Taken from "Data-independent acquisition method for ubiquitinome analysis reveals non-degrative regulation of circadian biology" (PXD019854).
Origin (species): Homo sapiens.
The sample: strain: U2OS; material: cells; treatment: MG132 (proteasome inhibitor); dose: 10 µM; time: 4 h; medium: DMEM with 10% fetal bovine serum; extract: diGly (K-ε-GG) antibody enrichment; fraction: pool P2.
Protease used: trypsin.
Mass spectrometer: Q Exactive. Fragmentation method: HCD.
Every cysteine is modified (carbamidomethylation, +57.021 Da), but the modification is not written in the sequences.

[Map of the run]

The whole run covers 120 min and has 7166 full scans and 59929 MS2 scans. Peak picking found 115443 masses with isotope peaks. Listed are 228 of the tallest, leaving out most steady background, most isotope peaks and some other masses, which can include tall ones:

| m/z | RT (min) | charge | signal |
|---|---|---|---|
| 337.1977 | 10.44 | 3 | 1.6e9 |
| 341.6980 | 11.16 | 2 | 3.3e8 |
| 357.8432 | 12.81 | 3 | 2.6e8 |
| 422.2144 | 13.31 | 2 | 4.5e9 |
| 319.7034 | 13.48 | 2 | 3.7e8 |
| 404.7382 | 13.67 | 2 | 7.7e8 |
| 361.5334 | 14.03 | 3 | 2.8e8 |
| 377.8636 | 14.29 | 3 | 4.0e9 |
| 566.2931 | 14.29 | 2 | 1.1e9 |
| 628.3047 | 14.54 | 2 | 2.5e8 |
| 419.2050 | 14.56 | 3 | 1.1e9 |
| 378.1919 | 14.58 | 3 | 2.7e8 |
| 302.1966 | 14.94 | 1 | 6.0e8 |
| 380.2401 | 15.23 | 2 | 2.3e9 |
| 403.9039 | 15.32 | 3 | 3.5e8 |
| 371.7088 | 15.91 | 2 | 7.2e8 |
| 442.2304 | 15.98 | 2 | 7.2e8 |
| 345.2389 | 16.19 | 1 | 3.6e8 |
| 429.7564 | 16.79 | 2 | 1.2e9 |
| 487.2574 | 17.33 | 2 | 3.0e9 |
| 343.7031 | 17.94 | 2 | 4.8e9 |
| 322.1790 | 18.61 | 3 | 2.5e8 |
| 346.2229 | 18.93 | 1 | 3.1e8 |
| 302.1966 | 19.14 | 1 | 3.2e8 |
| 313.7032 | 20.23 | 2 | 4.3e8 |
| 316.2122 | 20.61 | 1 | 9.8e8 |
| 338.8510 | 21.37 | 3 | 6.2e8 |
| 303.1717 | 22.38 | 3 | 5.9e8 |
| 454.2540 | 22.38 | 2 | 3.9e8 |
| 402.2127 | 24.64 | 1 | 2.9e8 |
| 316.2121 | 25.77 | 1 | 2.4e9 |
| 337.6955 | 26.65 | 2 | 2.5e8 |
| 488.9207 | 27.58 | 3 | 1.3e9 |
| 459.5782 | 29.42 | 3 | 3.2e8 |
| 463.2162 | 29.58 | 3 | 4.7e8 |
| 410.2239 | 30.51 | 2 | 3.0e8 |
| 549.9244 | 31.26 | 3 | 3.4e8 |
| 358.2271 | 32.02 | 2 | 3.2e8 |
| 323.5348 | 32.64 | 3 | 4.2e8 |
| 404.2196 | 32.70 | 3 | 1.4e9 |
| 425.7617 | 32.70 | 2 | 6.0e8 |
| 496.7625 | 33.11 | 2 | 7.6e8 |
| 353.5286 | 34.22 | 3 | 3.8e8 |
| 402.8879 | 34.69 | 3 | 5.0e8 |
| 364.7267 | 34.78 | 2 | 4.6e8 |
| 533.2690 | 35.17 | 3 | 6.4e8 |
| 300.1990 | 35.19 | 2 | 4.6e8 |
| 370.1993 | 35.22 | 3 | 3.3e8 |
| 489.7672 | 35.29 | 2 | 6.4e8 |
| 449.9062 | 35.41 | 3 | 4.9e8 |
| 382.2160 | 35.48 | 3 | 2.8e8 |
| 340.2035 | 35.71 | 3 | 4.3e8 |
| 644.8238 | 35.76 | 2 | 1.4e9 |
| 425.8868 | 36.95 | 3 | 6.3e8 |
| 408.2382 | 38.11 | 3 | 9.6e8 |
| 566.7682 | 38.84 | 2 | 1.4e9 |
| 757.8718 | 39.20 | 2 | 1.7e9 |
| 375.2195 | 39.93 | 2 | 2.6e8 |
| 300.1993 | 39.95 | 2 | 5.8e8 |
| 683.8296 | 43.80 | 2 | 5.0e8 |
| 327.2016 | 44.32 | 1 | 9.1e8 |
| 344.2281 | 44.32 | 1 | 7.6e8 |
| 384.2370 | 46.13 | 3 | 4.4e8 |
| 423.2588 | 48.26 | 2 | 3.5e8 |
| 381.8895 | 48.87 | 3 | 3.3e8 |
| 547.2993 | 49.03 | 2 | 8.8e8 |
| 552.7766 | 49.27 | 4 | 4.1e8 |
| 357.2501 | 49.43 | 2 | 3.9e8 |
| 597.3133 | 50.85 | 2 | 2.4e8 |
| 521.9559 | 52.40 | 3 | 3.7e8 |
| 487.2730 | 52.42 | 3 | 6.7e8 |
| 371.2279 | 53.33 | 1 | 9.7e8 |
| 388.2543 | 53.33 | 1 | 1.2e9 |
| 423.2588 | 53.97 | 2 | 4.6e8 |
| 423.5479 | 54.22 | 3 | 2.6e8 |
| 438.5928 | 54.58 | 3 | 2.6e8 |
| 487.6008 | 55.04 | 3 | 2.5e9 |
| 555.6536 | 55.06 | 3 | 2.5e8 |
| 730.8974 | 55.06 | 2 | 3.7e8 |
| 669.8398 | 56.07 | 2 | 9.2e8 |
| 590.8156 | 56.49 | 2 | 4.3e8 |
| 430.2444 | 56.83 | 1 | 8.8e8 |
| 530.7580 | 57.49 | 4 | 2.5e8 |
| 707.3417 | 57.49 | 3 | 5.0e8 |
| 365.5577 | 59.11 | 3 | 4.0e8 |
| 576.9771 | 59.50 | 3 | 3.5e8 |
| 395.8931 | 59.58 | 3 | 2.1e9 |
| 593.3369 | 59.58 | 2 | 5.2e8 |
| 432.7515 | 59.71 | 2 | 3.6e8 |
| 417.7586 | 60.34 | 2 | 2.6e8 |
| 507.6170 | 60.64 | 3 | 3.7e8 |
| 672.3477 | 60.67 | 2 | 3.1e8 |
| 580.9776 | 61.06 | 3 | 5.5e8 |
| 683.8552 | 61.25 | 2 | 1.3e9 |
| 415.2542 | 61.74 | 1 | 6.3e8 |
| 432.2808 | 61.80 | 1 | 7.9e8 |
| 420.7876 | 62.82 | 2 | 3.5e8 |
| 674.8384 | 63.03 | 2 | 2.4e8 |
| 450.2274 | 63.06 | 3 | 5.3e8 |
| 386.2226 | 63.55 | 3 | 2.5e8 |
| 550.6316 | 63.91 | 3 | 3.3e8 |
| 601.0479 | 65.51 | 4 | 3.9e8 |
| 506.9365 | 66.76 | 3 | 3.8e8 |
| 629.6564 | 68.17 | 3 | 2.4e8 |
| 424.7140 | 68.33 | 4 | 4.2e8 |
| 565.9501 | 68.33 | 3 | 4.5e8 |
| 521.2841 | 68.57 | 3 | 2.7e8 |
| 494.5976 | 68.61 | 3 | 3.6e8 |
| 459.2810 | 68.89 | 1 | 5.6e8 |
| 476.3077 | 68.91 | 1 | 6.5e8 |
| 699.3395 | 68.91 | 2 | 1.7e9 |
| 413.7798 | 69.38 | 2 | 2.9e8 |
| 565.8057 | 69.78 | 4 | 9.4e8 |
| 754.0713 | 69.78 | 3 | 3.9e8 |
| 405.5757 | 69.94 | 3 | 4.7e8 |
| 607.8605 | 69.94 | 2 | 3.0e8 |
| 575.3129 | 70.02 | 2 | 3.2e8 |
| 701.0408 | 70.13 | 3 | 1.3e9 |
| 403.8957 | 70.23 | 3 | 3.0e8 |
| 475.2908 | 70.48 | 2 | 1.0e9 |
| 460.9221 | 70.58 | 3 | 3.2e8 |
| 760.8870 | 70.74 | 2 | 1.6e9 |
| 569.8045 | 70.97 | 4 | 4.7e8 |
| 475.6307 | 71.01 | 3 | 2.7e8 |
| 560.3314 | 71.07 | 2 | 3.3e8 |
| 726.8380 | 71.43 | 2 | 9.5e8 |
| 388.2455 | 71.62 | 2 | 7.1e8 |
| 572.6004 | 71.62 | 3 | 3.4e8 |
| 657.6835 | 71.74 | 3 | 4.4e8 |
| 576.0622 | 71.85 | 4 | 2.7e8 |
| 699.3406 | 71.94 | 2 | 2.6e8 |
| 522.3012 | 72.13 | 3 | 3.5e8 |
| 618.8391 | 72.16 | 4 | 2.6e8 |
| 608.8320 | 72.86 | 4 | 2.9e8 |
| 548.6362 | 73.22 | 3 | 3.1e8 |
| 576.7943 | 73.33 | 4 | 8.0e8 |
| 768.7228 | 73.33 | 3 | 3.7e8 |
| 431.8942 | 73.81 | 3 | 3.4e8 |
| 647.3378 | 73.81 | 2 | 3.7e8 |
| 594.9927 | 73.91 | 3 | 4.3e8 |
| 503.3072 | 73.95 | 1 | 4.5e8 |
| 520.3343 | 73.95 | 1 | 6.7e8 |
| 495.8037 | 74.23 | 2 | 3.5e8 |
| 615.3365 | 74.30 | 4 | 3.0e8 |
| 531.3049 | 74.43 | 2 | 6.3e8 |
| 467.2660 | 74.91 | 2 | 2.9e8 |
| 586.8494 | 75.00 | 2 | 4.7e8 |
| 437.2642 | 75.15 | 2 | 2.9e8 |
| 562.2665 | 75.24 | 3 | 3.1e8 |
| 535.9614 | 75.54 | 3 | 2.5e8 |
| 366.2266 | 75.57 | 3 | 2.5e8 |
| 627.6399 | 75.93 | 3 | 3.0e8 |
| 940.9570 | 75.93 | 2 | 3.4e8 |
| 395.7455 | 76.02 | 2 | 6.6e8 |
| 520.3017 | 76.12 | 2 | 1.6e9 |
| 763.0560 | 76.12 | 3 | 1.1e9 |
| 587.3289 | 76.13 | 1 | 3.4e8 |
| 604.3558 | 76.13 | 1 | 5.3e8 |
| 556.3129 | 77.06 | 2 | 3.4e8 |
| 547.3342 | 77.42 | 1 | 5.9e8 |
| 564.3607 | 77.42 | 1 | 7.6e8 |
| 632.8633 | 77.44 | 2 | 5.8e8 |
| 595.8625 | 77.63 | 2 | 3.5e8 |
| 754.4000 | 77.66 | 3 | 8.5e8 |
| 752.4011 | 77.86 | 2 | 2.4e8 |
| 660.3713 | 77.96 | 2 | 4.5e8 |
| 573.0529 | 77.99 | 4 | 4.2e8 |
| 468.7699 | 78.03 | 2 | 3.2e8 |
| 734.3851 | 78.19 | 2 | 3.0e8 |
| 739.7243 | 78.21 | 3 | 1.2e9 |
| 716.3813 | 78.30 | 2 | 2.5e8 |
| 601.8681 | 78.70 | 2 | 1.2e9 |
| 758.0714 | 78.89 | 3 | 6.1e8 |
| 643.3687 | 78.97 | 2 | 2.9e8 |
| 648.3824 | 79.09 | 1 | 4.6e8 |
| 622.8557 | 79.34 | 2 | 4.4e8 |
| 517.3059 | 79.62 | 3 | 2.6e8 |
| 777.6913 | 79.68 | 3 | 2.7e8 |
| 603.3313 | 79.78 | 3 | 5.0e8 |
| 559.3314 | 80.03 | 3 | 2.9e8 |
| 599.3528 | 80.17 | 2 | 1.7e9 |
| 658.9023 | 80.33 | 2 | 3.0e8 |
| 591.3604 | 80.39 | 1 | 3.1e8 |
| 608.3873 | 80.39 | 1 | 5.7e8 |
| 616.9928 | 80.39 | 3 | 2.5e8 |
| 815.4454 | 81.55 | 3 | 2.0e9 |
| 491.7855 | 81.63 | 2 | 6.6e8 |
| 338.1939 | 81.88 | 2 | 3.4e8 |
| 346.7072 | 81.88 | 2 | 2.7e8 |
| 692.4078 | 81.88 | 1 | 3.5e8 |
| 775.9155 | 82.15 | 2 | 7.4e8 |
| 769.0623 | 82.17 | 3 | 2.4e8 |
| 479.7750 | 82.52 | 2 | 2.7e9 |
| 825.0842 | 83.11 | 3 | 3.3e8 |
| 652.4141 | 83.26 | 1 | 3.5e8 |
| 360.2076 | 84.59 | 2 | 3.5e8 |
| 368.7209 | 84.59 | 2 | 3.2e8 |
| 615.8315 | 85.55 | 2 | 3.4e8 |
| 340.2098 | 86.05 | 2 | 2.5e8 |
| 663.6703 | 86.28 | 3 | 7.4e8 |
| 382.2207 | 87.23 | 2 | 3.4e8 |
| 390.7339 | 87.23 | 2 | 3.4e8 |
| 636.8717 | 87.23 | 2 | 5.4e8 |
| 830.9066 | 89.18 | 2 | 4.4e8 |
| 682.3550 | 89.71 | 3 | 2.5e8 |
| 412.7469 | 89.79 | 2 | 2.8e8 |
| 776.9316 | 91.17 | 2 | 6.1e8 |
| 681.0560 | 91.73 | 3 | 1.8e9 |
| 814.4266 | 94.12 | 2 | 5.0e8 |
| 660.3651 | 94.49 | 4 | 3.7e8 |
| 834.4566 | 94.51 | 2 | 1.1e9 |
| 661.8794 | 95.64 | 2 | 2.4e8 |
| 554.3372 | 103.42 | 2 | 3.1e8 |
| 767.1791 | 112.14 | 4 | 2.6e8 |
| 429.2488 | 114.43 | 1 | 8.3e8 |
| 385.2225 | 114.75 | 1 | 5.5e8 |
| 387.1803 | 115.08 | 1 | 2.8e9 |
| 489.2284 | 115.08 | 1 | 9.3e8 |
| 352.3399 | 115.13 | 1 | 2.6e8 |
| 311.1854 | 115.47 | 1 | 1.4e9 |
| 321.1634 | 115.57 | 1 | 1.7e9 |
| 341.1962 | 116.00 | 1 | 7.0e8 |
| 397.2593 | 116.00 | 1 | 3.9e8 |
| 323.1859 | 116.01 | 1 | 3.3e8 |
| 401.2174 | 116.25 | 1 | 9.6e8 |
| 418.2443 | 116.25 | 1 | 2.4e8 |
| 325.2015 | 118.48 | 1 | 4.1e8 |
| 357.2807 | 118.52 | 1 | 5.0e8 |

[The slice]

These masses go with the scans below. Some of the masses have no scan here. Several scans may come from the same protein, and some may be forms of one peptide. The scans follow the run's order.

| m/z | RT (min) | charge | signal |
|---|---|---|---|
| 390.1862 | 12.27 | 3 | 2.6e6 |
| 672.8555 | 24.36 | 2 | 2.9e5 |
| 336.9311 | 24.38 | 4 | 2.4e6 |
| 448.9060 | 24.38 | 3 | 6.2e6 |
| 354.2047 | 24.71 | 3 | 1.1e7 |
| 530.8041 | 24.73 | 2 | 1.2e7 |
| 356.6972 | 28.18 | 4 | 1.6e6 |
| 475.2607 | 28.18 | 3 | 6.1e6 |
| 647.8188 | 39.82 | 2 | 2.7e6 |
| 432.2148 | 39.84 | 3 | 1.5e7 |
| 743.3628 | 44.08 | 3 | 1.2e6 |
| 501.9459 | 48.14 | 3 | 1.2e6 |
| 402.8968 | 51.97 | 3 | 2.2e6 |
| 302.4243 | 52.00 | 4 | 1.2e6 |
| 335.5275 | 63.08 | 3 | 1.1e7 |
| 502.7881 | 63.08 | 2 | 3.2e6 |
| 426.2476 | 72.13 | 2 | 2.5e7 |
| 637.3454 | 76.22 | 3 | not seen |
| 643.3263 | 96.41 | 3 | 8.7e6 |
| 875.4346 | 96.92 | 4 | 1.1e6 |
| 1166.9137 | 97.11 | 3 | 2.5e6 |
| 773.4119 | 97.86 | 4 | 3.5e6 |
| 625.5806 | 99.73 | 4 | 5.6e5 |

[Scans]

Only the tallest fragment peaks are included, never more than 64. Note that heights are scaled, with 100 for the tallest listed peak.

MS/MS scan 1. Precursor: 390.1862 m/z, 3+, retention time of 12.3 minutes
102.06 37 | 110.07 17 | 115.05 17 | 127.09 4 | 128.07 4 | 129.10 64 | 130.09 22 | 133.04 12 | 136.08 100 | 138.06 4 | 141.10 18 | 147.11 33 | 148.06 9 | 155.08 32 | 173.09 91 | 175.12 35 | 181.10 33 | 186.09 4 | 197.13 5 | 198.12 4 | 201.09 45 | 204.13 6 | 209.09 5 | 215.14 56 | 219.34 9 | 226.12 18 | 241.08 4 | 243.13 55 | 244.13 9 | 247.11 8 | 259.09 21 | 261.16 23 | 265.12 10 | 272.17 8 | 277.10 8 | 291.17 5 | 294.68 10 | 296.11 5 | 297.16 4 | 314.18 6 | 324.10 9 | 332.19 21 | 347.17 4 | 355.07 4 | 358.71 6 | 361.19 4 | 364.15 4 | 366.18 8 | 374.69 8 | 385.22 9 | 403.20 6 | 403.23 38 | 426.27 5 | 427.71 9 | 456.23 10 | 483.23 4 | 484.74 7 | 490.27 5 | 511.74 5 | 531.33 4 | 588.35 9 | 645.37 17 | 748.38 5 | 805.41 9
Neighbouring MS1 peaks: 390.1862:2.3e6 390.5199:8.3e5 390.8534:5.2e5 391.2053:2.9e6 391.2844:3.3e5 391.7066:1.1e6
Explained peaks: Imm-E (102.06), y1-H2O (129.10), y1-NH3 (130.09), Imm-C(cam) (133.04), Imm-Y (136.08), y1 (147.11), a2 (173.09), b2 (201.09), y2-NH3 (244.13), y2 (261.16), y3-H2O (314.18), y3 (332.19), b3 (364.15), y4-H2O (385.22), y6(2+) (403.20), y4 (403.23), y7(2+) (484.74), y5 (645.37), y6 (805.41)
Assignment: AEYCK(+114.04)AANK
Match confidence: very strong

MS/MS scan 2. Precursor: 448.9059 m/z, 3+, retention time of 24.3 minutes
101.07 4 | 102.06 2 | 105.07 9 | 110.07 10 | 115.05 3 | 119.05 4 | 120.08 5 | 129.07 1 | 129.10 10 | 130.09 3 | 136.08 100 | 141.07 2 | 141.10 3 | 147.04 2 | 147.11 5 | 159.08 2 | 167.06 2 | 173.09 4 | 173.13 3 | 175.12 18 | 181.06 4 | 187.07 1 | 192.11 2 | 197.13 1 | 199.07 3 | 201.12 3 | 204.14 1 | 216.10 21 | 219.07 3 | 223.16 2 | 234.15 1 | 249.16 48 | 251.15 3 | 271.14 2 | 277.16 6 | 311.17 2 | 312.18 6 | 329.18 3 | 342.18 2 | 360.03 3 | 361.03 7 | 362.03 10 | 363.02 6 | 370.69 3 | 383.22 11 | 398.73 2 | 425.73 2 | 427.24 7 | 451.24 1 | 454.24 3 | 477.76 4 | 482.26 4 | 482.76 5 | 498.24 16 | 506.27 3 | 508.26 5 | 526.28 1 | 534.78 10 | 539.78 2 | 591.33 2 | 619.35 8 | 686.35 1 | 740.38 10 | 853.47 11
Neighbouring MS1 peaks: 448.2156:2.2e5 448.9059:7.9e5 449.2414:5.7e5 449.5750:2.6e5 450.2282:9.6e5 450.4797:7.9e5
Explained peaks: Imm-Q (101.07), Imm-H (110.07), Imm-Y (136.08), int(DA-CO) (159.08), int(LS-CO) (173.13), y1 (175.12), int(DA) (187.07), y3(2+) (192.11), int(LS) (201.12), int(SQ) (216.10), a2 (249.16), b2 (277.16), int(LSQ-H2O) (311.17), y2 (312.18), int(LSQ) (329.18), y5(2+) (370.69), y3 (383.22), y6(2+) (427.24), y7-H2O(2+) (482.26), y7-NH3(2+) (482.76), y4 (498.24), y8(2+) (534.78), y9(2+) (591.33), y5 (740.38), y6 (853.47)
Assignment: YLSQLK(+114.04)DAHR
Match confidence: very strong

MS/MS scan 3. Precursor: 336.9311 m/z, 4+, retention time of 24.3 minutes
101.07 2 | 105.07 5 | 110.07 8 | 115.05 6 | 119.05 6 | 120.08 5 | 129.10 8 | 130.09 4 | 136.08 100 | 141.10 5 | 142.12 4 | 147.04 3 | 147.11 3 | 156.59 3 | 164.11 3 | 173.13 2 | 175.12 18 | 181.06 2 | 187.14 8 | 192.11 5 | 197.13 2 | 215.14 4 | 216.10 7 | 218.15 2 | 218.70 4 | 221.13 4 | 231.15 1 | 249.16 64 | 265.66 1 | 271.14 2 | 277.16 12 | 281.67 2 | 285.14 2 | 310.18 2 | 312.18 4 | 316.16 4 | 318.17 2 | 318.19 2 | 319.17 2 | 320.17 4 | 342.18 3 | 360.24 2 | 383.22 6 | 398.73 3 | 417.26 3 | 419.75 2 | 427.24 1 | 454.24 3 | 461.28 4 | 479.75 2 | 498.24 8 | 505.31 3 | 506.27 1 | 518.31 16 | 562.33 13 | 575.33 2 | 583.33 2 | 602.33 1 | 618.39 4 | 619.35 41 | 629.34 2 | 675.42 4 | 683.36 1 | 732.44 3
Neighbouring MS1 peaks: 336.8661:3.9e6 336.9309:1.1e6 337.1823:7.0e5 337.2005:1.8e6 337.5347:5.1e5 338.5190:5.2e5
Same neutral mass as scan 2, in a different charge state and at about the same time. Shared peaks include that scan's b2, y1, y2, y3, y3(2+), y4 and y6(2+).
Explained peaks: Imm-Q (101.07), Imm-H (110.07), Imm-Y (136.08), y2(2+) (156.59), y1 (175.12), y3(2+) (192.11), int(SQ) (216.10), a2 (249.16), b2 (277.16), y2 (312.18), y3 (383.22), y6(2+) (427.24), y4 (498.24)
Assignment: YLSQLK(+114.04)DAHR
Match confidence: very strong

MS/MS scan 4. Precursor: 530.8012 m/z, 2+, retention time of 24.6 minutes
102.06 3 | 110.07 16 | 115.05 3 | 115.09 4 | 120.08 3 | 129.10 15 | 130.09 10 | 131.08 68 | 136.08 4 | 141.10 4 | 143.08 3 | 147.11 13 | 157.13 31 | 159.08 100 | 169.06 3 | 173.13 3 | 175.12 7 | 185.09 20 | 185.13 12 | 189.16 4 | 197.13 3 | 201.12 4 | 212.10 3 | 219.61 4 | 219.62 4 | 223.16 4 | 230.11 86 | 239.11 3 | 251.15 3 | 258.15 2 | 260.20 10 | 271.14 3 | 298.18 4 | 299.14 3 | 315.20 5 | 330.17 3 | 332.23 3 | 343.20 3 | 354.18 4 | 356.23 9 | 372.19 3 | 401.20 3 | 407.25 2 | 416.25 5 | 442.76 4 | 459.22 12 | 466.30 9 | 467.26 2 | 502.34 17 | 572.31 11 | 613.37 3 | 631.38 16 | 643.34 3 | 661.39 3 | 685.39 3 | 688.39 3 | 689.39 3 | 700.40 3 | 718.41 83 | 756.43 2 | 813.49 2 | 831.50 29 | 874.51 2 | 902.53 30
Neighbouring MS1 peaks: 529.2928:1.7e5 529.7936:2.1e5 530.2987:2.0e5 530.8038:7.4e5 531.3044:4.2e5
Explained peaks: Imm-E (102.06), int(AA-CO) (115.09), y1-H2O (129.10), y1-NH3 (130.09), a2 (131.08), int(AA) (143.08), y1 (147.11), int(AL-CO) (157.13), b2 (159.08), int(LS-CO) (173.13), int(AL) (185.13), int(LS) (201.12), b3-H2O (212.10), b3 (230.11), y2 (260.20), a4 (315.20), int(LSE) (330.17), b4 (343.20), int(EK(+114.04)-H2O) (354.18), int(K(+114.04)L) (356.23), int(EK(+114.04)) (372.19), int(ALSE) (401.20), y6-H2O(2+) (407.25), y6(2+) (416.25), y7-H2O(2+) (442.76), int(SEK(+114.04)) (459.22), y3 (502.34), int(LSEK(+114.04)) (572.31), y4-H2O (613.37), y4 (631.38), y5-H2O (700.40), y5 (718.41), y6-H2O (813.49), y6 (831.50), y7 (902.53)
Assignment: SAALSEK(+114.04)LK
Match confidence: strong

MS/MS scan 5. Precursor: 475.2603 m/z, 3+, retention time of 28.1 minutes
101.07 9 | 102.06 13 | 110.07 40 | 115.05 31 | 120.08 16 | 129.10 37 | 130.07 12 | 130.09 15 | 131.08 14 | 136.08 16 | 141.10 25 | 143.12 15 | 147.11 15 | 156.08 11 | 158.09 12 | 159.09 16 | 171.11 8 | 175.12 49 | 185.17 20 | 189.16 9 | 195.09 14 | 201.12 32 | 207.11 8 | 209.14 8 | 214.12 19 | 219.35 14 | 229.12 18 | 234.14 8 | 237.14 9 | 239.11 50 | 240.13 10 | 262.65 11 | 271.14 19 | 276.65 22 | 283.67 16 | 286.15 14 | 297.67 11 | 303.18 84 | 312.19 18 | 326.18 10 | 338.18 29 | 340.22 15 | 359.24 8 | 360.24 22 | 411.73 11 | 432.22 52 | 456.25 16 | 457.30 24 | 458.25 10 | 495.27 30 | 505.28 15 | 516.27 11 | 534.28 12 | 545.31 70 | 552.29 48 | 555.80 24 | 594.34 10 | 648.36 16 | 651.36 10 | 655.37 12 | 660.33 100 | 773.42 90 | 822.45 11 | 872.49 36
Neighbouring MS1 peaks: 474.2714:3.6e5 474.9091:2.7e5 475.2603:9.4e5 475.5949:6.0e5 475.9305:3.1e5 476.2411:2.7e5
Explained peaks: Imm-Q (101.07), Imm-E (102.06), Imm-H (110.07), y1-NH3 (158.09), y1 (175.12), int(LD-CO) (201.12), int(HV-CO) (209.14), int(LD) (229.12), int(HV) (237.14), int(TH) (239.11), b4(2+) (276.65), y2-NH3 (286.15), y2 (303.18), b5(2+) (326.18), int(THV) (338.18), y3 (432.22), y8(2+) (505.28), b4-H2O (534.28), y4 (545.31), b4 (552.29), y9(2+) (555.80), b5 (651.36), y5 (660.33), y6 (773.42), y7 (872.49)
Assignment: AK(+114.04)THVLDIEQR
Match confidence: very strong

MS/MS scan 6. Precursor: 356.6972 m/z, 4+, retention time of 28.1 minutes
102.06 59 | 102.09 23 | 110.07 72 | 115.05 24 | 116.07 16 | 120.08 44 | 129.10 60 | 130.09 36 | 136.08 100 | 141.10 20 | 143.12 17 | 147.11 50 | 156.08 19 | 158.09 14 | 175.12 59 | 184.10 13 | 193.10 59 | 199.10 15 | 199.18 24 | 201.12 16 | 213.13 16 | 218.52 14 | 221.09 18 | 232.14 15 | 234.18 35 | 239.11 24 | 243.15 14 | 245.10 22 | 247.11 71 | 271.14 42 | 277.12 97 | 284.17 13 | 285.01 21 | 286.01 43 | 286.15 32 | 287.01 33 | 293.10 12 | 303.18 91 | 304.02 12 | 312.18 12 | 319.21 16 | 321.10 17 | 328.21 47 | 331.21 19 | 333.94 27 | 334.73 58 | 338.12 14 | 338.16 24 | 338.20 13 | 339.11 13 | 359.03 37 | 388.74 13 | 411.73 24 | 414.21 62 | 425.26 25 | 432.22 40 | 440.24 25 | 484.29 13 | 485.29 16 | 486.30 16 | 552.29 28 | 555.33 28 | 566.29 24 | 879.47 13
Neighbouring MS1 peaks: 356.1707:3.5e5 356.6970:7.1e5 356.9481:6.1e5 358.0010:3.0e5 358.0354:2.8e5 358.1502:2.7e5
The same neutral mass as scan 5, in a different charge state and at about the same time. Recurring here: scan 5's b4, y1, y2 and y3.
Explained peaks: Imm-E (102.06), Imm-H (110.07), y1-NH3 (158.09), y1 (175.12), y2-NH3 (286.15), y2 (303.18), y3-H2O (414.21), y3 (432.22), b7(2+) (440.24), b4 (552.29), b7 (879.47)
Assignment: AK(+114.04)THVLDIEQR
Match confidence: very strong

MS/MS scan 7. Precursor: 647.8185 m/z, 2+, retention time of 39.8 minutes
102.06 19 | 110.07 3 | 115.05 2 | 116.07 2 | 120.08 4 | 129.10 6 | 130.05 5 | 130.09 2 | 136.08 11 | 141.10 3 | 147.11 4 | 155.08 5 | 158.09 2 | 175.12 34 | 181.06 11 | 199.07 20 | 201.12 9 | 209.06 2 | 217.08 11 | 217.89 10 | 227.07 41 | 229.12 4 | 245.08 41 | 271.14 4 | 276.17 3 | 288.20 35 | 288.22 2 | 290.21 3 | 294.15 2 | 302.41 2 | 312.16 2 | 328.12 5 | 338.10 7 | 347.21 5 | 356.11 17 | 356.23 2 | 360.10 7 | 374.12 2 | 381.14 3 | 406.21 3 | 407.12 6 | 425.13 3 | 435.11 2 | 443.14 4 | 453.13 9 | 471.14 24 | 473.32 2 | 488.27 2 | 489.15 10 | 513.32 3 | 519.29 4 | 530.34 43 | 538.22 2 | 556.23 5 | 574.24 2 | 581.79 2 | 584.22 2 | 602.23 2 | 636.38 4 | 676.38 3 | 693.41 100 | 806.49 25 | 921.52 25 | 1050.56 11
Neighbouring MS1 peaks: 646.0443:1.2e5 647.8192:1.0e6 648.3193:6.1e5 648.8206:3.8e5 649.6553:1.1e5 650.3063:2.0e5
Explained peaks: a1 (102.06), Imm-Y (136.08), y1-NH3 (158.09), y1 (175.12), int(DI-CO) (201.12), a2 (217.08), b2-H2O (227.07), int(DI) (229.12), b2 (245.08), y2 (288.20), y4(2+) (347.21), b3-H2O (356.11), int(K(+114.04)L) (356.23), int(DED) (360.10), b3 (374.12), int(YK(+114.04)) (406.21), b4-H2O (471.14), b4 (489.15), y3-NH3 (513.32), int(IYK(+114.04)) (519.29), y3 (530.34), a5 (574.24), b5-H2O (584.22), b5 (602.23), y4-NH3 (676.38), y4 (693.41), y5 (806.49), y6 (921.52), y7 (1050.56)
Assignment: EDEDIYK(+114.04)LR
Match confidence: very strong

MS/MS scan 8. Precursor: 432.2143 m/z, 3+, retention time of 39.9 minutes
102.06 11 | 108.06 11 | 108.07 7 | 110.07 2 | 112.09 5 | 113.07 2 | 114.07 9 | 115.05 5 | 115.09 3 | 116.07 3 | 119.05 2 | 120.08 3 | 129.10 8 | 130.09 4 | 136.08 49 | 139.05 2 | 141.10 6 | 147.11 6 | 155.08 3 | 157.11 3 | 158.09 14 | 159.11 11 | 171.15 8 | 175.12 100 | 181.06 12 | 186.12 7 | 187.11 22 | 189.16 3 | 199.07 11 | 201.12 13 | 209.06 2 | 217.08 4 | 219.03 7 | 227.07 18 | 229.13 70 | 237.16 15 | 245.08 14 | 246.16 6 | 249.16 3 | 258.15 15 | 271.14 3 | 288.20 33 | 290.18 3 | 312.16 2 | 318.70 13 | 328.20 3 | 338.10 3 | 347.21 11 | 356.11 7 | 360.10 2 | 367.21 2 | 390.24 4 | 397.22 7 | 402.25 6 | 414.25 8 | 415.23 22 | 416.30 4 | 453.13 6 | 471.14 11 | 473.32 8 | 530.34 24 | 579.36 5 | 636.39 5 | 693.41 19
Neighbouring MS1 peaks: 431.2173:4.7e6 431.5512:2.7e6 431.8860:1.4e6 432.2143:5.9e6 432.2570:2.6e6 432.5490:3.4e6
Same neutral mass as scan 7, at another charge and at about the same time. The peaks in common include scan 7's b2, y1, y2, y3, y4 and y4(2+).
Explained peaks: a1 (102.06), Imm-R-NH3 (112.09), Imm-Y (136.08), y1-H2O (157.11), y1-NH3 (158.09), y1 (175.12), a2 (217.08), b2-H2O (227.07), b2 (245.08), y2 (288.20), y4(2+) (347.21), b3-H2O (356.11), int(DED) (360.10), b4-H2O (471.14), y3 (530.34), y4 (693.41)
Assignment: EDEDIYK(+114.04)LR
Match confidence: very strong

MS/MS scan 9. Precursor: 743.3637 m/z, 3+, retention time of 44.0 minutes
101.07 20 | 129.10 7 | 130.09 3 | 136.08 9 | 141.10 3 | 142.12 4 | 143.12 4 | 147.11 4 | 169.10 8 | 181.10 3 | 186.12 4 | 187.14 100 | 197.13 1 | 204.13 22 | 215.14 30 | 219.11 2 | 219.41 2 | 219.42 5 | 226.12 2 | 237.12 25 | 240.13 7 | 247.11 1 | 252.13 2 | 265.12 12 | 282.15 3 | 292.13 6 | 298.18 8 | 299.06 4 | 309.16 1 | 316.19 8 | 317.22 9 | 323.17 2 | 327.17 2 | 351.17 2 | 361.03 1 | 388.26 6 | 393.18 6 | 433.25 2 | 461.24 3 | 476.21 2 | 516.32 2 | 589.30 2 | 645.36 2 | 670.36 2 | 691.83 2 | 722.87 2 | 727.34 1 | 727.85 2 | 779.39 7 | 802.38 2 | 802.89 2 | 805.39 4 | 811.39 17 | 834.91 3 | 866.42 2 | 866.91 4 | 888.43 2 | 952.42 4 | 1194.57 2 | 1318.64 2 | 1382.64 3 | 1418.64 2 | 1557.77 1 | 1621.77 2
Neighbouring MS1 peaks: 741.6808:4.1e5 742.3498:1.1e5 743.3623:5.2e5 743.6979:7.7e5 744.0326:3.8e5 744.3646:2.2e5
Explained peaks: Imm-Q (101.07), y1-H2O (129.10), y1-NH3 (130.09), Imm-Y (136.08), int(PA-CO) (141.10), y1 (147.11), int(PA) (169.10), y2-H2O (186.12), a2 (187.14), b2-H2O (197.13), y2 (204.13), b2 (215.14), int(QP) (226.12), int(TY-CO) (237.12), int(PAA) (240.13), int(TY-H2O) (247.11), int(TY) (265.12), int(YQ) (292.13), b3-H2O (298.18), b3 (316.19), y3 (317.22), int(PAAS) (327.17), y4 (388.26), int(TYQ) (393.18), b4-H2O (461.24), y5 (516.32), b5-H2O (589.30), y6 (645.36), int(PAASTK(+114.04)) (670.36), y11(2+) (691.83), y12(2+) (727.34), y12(2+) 13C (727.85), y14-CH4SO(2+) (779.39), y14-H2O(2+) (802.38), y14-H2O(2+) 13C (802.89), y7 (805.39), y14(2+) (811.39), y15-H2O(2+) (866.42), y15-NH3(2+) (866.91), y8-CH4SO (888.43), y8 (952.42), y9 (1194.57), y11-CH4SO (1318.64), y11 (1382.64), y14-CH4SO (1557.77), y14 (1621.77)
Assignment: TITYQPAASTK(+114.04)M(+15.99)CEQALGK
Match confidence: very strong

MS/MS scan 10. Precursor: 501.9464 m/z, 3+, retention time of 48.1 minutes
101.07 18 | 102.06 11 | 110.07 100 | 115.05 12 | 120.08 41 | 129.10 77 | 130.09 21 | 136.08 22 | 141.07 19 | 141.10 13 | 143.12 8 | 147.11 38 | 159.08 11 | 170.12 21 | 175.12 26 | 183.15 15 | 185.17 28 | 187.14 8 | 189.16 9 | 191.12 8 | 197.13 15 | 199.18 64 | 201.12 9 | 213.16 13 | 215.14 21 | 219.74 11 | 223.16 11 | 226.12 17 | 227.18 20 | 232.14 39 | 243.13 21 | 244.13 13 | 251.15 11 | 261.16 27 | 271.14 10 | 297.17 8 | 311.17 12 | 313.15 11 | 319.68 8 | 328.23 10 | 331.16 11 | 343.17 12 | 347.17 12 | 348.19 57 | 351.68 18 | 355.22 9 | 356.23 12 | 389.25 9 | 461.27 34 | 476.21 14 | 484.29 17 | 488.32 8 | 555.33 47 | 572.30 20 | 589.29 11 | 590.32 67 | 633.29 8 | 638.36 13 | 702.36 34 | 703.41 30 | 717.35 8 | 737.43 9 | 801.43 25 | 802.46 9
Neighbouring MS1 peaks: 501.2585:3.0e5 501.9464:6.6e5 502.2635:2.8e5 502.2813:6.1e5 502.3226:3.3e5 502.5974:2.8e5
Explained peaks: Imm-Q (101.07), Imm-E (102.06), y1-H2O (129.10), y1-NH3 (130.09), y1 (147.11), y2-NH3 (244.13), y2 (261.16), a2 (328.23), y3-NH3 (331.16), b5-NH3(2+) (343.17), y3 (348.19), b5(2+) (351.68), b2 (356.23), y4 (461.27), b3 (484.29), b4 (555.33), y5-H2O (572.30), y5 (590.32), b5-CH4SO (638.36), b5 (702.36), b6-CH4SO (737.43), b6 (801.43), y7 (802.46)
Assignment: K(+114.04)LQAM(+15.99)VIEISNK
Match confidence: very strong

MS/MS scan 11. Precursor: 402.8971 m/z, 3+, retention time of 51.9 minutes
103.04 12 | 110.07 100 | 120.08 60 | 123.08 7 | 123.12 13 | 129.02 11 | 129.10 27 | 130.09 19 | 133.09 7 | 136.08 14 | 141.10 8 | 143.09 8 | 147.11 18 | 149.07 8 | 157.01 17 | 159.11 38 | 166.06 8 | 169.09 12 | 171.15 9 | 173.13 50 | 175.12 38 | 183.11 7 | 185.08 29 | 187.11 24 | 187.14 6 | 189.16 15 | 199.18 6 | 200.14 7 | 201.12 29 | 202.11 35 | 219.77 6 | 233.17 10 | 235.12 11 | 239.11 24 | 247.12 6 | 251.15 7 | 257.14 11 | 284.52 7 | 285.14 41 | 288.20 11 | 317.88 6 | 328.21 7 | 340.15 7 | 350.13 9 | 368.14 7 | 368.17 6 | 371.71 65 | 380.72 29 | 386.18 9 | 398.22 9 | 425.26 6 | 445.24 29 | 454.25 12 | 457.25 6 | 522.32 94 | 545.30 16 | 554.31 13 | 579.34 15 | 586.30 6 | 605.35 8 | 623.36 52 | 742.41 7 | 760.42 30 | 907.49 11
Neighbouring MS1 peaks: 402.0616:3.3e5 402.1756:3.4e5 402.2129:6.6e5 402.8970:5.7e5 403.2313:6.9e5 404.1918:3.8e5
Explained peaks: Imm-H (110.07), Imm-F (120.08), a2 (159.11), int(SL-CO) (173.13), y1 (175.12), int(SL-H2O) (183.11), b2 (187.11), int(SL) (201.12), int(PH) (235.12), int(HT) (239.11), int(HL) (251.15), int(FH-CO) (257.14), int(FH) (285.14), y2 (288.20), int(FHT-H2O) (368.17), y6-H2O(2+) (371.71), y6(2+) (380.72), int(FHT) (386.18), int(LFH) (398.22), y3 (425.26), y7-H2O(2+) (445.24), y7(2+) (454.25), y4 (522.32), y9-H2O(2+) (545.30), y9(2+) (554.31), y5-H2O (605.35), y5 (623.36), y6-H2O (742.41), y6 (760.42), y7 (907.49)
Assignment: VSLFHTPHLR
Match confidence: very strong

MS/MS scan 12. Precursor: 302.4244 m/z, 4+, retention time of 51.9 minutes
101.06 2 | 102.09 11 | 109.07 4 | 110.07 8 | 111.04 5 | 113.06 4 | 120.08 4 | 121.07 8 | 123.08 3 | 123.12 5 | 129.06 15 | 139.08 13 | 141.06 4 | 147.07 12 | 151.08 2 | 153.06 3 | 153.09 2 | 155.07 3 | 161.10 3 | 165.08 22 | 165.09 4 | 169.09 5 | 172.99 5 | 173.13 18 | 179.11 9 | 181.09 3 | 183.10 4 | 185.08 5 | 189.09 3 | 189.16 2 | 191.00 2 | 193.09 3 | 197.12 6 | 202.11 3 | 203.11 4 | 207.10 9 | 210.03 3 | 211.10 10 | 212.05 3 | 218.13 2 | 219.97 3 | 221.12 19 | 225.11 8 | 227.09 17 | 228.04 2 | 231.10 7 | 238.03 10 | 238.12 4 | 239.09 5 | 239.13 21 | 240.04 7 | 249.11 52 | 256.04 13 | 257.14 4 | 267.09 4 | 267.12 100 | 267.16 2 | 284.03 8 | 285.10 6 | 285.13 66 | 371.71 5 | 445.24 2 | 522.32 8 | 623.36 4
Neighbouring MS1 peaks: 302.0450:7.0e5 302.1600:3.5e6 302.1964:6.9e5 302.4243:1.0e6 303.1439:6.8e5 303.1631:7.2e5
Explained peaks: Imm-H (110.07), Imm-F (120.08), y6-H2O(2+) (371.71), y7-H2O(2+) (445.24), y4 (522.32), y5 (623.36)
Assignment: VSLFHTPHLR
Match confidence: weak

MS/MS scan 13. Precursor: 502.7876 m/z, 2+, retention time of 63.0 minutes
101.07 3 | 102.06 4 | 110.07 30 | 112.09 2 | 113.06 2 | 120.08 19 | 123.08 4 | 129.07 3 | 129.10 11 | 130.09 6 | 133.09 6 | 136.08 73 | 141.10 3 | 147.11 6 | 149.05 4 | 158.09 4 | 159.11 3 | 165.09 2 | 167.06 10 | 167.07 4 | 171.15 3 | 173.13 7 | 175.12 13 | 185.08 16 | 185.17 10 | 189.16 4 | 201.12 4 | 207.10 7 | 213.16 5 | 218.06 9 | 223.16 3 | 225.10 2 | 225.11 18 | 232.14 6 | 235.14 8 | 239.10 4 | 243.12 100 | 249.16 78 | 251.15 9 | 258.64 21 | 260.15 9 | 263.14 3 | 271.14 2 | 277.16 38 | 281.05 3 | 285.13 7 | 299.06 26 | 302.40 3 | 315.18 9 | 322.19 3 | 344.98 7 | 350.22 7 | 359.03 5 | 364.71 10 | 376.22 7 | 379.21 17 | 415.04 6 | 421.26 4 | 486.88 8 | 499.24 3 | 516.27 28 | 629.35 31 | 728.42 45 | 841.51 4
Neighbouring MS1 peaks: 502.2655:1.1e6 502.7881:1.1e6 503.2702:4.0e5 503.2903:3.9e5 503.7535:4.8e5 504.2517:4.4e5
Explained peaks: Imm-H (110.07), Imm-R-NH3 (112.09), Imm-F (120.08), Imm-Y (136.08), y1-NH3 (158.09), y1 (175.12), int(IV-CO) (185.17), int(IV) (213.16), int(LH-CO) (223.16), y2 (232.14), a2 (249.16), int(LH) (251.15), y4(2+) (258.64), b2 (277.16), int(HF) (285.13), y5(2+) (315.18), int(VLH) (350.22), y6(2+) (364.71), b3 (376.22), y3 (379.21), y7(2+) (421.26), y4-NH3 (499.24), y4 (516.27), y5 (629.35), y6 (728.42), y7 (841.51)
Assignment: YIVLHFGR
Match confidence: very strong

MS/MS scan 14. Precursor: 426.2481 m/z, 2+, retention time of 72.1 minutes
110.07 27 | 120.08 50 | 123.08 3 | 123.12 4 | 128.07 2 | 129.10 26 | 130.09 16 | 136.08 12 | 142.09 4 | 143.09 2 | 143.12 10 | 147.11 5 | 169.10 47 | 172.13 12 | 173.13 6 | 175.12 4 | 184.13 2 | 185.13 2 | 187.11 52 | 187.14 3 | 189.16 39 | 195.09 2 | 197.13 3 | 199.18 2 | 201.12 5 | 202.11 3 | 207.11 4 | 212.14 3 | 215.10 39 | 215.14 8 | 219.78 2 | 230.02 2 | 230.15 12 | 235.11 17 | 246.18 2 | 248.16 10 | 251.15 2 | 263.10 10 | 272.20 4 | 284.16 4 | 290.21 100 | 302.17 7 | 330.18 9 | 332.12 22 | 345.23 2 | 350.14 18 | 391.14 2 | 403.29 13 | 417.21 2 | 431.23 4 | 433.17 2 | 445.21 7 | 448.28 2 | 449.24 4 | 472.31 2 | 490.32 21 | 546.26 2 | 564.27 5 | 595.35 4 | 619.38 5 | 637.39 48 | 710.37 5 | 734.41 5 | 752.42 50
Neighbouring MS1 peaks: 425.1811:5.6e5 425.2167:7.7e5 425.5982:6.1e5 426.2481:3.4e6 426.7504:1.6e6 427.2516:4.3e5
Explained peaks: nothing assigned
Assignment: not identified

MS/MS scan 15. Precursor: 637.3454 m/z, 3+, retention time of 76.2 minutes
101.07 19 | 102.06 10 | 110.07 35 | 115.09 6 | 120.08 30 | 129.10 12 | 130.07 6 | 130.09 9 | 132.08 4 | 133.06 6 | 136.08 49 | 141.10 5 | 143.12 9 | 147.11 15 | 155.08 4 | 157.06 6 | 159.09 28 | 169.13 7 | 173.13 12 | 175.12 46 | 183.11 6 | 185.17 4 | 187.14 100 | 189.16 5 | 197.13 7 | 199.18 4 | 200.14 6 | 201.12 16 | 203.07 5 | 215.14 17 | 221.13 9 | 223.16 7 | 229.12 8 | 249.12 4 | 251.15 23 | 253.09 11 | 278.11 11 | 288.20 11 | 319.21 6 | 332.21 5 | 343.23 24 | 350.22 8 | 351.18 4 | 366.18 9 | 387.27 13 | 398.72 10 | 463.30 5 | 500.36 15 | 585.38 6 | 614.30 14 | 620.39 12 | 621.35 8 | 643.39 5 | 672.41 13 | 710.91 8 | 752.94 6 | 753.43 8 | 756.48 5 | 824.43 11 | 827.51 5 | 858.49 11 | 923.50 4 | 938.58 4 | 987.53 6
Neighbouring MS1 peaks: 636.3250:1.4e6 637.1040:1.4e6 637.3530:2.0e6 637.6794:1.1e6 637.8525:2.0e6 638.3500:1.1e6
Explained peaks: Imm-E (102.06), Imm-H (110.07), Imm-F (120.08), y1-H2O (129.10), y1-NH3 (130.09), y1 (147.11), Imm-W (159.09), a2 (221.13), b2 (249.12), y3 (343.23), int(LHD) (366.18), y4 (585.38), b5 (614.30), y5 (672.41), b7 (824.43), y6 (858.49), b8 (923.50), y7 (987.53)
Assignment: TFLHDPLVEWSK(+114.04)PVK
Match confidence: very strong

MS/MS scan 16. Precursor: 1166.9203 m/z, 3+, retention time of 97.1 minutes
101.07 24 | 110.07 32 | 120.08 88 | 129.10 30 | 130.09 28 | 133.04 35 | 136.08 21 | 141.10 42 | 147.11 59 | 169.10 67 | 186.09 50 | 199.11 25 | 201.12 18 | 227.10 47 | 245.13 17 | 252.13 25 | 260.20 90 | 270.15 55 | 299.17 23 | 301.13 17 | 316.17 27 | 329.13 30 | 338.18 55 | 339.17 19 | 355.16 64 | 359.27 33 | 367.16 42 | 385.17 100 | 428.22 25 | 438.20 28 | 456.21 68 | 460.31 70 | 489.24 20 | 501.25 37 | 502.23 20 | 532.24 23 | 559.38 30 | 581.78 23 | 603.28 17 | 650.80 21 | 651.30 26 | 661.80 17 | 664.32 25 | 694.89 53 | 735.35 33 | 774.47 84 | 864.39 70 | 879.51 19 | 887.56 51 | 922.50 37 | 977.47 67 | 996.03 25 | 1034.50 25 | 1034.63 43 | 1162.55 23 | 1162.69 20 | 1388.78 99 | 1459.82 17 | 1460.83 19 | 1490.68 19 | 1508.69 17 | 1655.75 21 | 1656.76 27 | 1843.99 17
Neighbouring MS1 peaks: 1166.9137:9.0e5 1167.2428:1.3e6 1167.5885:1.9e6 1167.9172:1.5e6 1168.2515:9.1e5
Explained peaks: Imm-Q (101.07), Imm-H (110.07), Imm-F (120.08), y1-H2O (129.10), y1-NH3 (130.09), Imm-C(cam) (133.04), Imm-Y (136.08), int(PA-CO) (141.10), y1 (147.11), int(PA) (169.10), int(GQ) (186.09), int(PE-CO) (199.11), b2 (201.12), int(PE) (227.10), int(FP) (245.13), int(PAT-H2O) (252.13), y2 (260.20), int(PAT) (270.15), int(LGQ) (299.17), int(HY) (301.13), int(FPA) (316.17), b3 (338.18), int(PEQ) (355.16), y3 (359.27), int(PATD) (385.17), int(ELGQ) (428.22), int(PATDA) (456.21), y4 (460.31), b8(2+) (489.24), b4 (501.25), y5 (559.38), b10(2+) (581.78), b11(2+) (661.80), b5 (664.32), y12(2+) (694.89), b6 (735.35), y7 (774.47), b7 (864.39), y8 (887.56), y17(2+) (922.50), b8 (977.47), y18(2+) (996.03), b9 (1034.50), y9 (1034.63), b10 (1162.55), y10 (1162.69), y12 (1388.78), y13 (1459.82), y13 13C (1460.83), b13-H2O (1490.68), b13 (1508.69), b14 (1655.75), b14 13C (1656.76), y17 (1843.99)
Assignment: TVHYYAELGQCSVFPATDAPEQFISQVTVLK
Match confidence: very strong

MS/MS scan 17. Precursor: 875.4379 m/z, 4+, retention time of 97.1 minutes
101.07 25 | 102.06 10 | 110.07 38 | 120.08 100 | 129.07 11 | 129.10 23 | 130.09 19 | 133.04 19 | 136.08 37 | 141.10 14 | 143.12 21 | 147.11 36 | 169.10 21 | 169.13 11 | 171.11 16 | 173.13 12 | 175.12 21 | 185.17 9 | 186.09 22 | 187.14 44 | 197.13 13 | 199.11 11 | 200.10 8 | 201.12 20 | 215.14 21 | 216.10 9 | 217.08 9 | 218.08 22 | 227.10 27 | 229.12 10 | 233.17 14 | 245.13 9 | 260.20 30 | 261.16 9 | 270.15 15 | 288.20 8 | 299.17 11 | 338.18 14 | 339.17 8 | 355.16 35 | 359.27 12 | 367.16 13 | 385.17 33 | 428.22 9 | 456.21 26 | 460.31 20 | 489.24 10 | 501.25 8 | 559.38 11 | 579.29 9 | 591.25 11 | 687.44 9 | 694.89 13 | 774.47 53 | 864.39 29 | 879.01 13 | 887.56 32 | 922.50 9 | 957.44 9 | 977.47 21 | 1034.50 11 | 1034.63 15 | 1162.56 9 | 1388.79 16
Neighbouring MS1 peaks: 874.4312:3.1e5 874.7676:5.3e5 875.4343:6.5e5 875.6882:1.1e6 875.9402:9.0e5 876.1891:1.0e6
The same neutral mass as scan 16, in a different charge state and at about the same time. The peaks in common include that scan's y4, y5, y7, y8, y9, y12, y12(2+) and y17(2+).
Explained peaks: Imm-Q (101.07), Imm-E (102.06), Imm-H (110.07), Imm-F (120.08), y1-H2O (129.10), y1-NH3 (130.09), Imm-C(cam) (133.04), Imm-Y (136.08), int(PA-CO) (141.10), int(LG-CO) (143.12), y1 (147.11), int(PA) (169.10), int(LG) (171.11), a2 (173.13), int(GQ) (186.09), int(PE-CO) (199.11), b2 (201.12), int(SQ) (216.10), int(TD) (217.08), int(PE) (227.10), int(FI-CO) (233.17), int(FP) (245.13), y2 (260.20), int(FI) (261.16), int(PAT) (270.15), int(LGQ) (299.17), b3 (338.18), int(PEQ) (355.16), y3 (359.27), int(PATD) (385.17), int(ELGQ) (428.22), int(PATDA) (456.21), y4 (460.31), b8(2+) (489.24), b4 (501.25), y5 (559.38), y6 (687.44), y12(2+) (694.89), y7 (774.47), b7 (864.39), y8 (887.56), y17(2+) (922.50), b8 (977.47), b9 (1034.50), y9 (1034.63), b10 (1162.56), y12 (1388.79)
Assignment: TVHYYAELGQCSVFPATDAPEQFISQVTVLK
Match confidence: very strong

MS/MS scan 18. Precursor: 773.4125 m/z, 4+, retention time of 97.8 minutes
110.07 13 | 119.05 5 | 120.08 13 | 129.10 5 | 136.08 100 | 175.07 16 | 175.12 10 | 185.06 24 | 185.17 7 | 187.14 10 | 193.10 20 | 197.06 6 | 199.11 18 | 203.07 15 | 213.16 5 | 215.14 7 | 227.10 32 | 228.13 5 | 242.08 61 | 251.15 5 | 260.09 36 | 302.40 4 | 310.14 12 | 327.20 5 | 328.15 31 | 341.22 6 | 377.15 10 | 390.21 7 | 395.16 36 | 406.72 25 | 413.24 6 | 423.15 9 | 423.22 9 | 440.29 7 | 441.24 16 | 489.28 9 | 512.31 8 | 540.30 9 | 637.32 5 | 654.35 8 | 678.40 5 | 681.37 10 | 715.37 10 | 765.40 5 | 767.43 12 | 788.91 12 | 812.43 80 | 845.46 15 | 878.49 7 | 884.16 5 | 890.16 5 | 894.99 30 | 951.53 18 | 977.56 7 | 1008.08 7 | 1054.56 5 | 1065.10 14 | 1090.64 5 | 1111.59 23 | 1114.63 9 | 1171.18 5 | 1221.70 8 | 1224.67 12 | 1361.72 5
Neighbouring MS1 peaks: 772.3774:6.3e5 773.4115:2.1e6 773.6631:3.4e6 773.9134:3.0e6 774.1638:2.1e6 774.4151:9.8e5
Explained peaks: Imm-H (110.07), Imm-Y (136.08), a2 (175.07), y1 (175.12), b2-H2O (185.06), int(LV-CO) (185.17), int(TL-CO) (187.14), int(PE-CO) (199.11), b2 (203.07), int(LV) (213.16), int(TL) (215.14), int(PE) (227.10), int(NL) (228.13), b3-H2O (242.08), int(HL) (251.15), b3 (260.09), int(PET-H2O) (310.14), int(LVN) (327.20), int(PET) (328.15), int(NLI) (341.22), y3 (390.21), a4 (395.16), y7(2+) (406.72), b4 (423.15), int(PPEV) (423.22), int(LVNL) (440.29), int(PETL) (441.24), y4 (489.28), int(PETLV) (540.30), int(PETLVN) (654.35), y11(2+) (681.37), y6 (715.37), y13(2+) (788.91), y7 (812.43), y14(2+) (845.46), y23(3+) (890.16), y15(2+) (894.99), y16(2+) (951.53), y17(2+) (1008.08), y8 (1054.56), y18(2+) (1065.10), y9 (1111.59), y19(2+) (1114.63), y20(2+) (1171.18), y21(2+) (1221.70), y10 (1224.67), y11 (1361.72)
Assignment: DSGYPETLVNLIVLSQHLGK(+114.04)PPEVTNR
Match confidence: very strong

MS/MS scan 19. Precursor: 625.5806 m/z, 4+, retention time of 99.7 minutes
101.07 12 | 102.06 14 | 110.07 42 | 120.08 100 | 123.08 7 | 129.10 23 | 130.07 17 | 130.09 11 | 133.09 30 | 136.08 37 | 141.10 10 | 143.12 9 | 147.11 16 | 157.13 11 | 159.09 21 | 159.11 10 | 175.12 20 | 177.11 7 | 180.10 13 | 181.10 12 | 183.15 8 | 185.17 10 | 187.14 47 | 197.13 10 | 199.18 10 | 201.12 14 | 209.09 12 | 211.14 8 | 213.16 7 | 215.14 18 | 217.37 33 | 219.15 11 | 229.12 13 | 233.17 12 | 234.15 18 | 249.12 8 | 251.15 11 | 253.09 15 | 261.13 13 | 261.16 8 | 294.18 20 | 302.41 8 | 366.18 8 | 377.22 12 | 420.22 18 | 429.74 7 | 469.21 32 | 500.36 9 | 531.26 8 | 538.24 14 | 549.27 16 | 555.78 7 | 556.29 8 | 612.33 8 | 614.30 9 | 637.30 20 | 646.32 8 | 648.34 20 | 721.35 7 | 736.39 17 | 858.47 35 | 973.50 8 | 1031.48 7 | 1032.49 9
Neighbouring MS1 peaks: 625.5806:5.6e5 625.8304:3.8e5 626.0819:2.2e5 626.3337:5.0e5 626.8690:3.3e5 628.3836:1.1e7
Explained peaks: a1 (102.06), Imm-H (110.07), Imm-F (120.08), y1-H2O (129.10), y1-NH3 (130.09), y1 (147.11), Imm-W (159.09), int(PL-CO) (183.15), int(VL-CO) (185.17), int(VE-CO) (201.12), b2-H2O (209.09), int(PL) (211.14), int(VL) (213.16), int(VE) (229.12), int(FL-CO) (233.17), y2 (234.15), int(TF) (249.12), int(LH) (251.15), int(HD) (253.09), int(LM(+15.99)) (261.13), int(FL) (261.16), int(LHD) (366.18), y3 (420.22), y7(2+) (429.74), b4-H2O (469.21), y4-H2O (531.26), y4 (549.27), y9(2+) (555.78), y9(2+) 13C (556.29), y10(2+) (612.33), y5 (648.34), y12(2+) (736.39), y7 (858.47), y8 (973.50)
Assignment: EPLM(+15.99)SVLK(+114.04)TFLHDPLVEWSK
Match confidence: very strong

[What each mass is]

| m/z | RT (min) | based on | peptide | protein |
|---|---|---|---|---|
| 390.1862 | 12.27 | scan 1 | AEYCK(+114.04)AANK | PGS1 |
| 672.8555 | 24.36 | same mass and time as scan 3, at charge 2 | YLSQLK(+114.04)DAHR | COPE |
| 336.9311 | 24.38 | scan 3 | YLSQLK(+114.04)DAHR | COPE |
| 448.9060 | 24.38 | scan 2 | YLSQLK(+114.04)DAHR | COPE |
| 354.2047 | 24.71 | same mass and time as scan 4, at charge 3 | SAALSEK(+114.04)LK | ATR |
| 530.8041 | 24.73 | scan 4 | SAALSEK(+114.04)LK | ATR |
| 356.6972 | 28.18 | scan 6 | AK(+114.04)THVLDIEQR | ATR |
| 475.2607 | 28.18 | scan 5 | AK(+114.04)THVLDIEQR | ATR |
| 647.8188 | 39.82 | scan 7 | EDEDIYK(+114.04)LR | PLK2 |
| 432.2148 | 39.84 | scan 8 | EDEDIYK(+114.04)LR | PLK2 |
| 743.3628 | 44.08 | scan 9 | TITYQPAASTK(+114.04)M(+15.99)CEQALGK | PLK2 |
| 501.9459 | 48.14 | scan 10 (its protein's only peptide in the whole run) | K(+114.04)LQAM(+15.99)VIEISNK | CREB3 (rests on one peptide) |
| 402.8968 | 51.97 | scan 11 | VSLFHTPHLR | PGS1 |
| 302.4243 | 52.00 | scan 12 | VSLFHTPHLR (uncertain) | PGS1, if the peptide is right |
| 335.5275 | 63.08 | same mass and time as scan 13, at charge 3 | YIVLHFGR | ATR |
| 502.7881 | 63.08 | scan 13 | YIVLHFGR | ATR |
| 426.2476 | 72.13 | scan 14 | unassigned | - |
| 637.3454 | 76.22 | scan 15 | TFLHDPLVEWSK(+114.04)PVK | ATR |
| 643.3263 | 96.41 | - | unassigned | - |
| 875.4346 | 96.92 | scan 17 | TVHYYAELGQCSVFPATDAPEQFISQVTVLK | PLK2 |
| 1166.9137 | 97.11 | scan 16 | TVHYYAELGQCSVFPATDAPEQFISQVTVLK | PLK2 |
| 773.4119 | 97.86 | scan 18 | DSGYPETLVNLIVLSQHLGK(+114.04)PPEVTNR | COPE |
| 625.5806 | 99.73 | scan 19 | EPLM(+15.99)SVLK(+114.04)TFLHDPLVEWSK | ATR |

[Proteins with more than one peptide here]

- Scans 1 and 11: 2 peptides of CDP-diacylglycerol--glycerol-3-phosphate 3-phosphatidyltransferase, mitochondrial (PGS1, Q32NB8). These scans cover residues 192-201 and 297-305 of its 556 residues. Scan 12 may belong here too.
- Scans 2, 3 and 18: 2 peptides of Coatomer subunit epsilon (COPE, O14579). These scans cover residues 246-282 of its 308 residues.
- Scans 4, 5, 6, 13, 15 and 19: 5 peptides of Serine/threonine-protein kinase ATR (ATR, Q13535). These scans cover residues 2067-2074, 2414-2422, 2548-2570 and 2588-2598 of its 2644 residues.
- Scans 7, 8, 9, 16 and 17: 3 peptides of Serine/threonine-protein kinase PLK2 (PLK2, Q9NYY3). These scans cover residues 6-24, 391-399 and 543-573 of its 685 residues.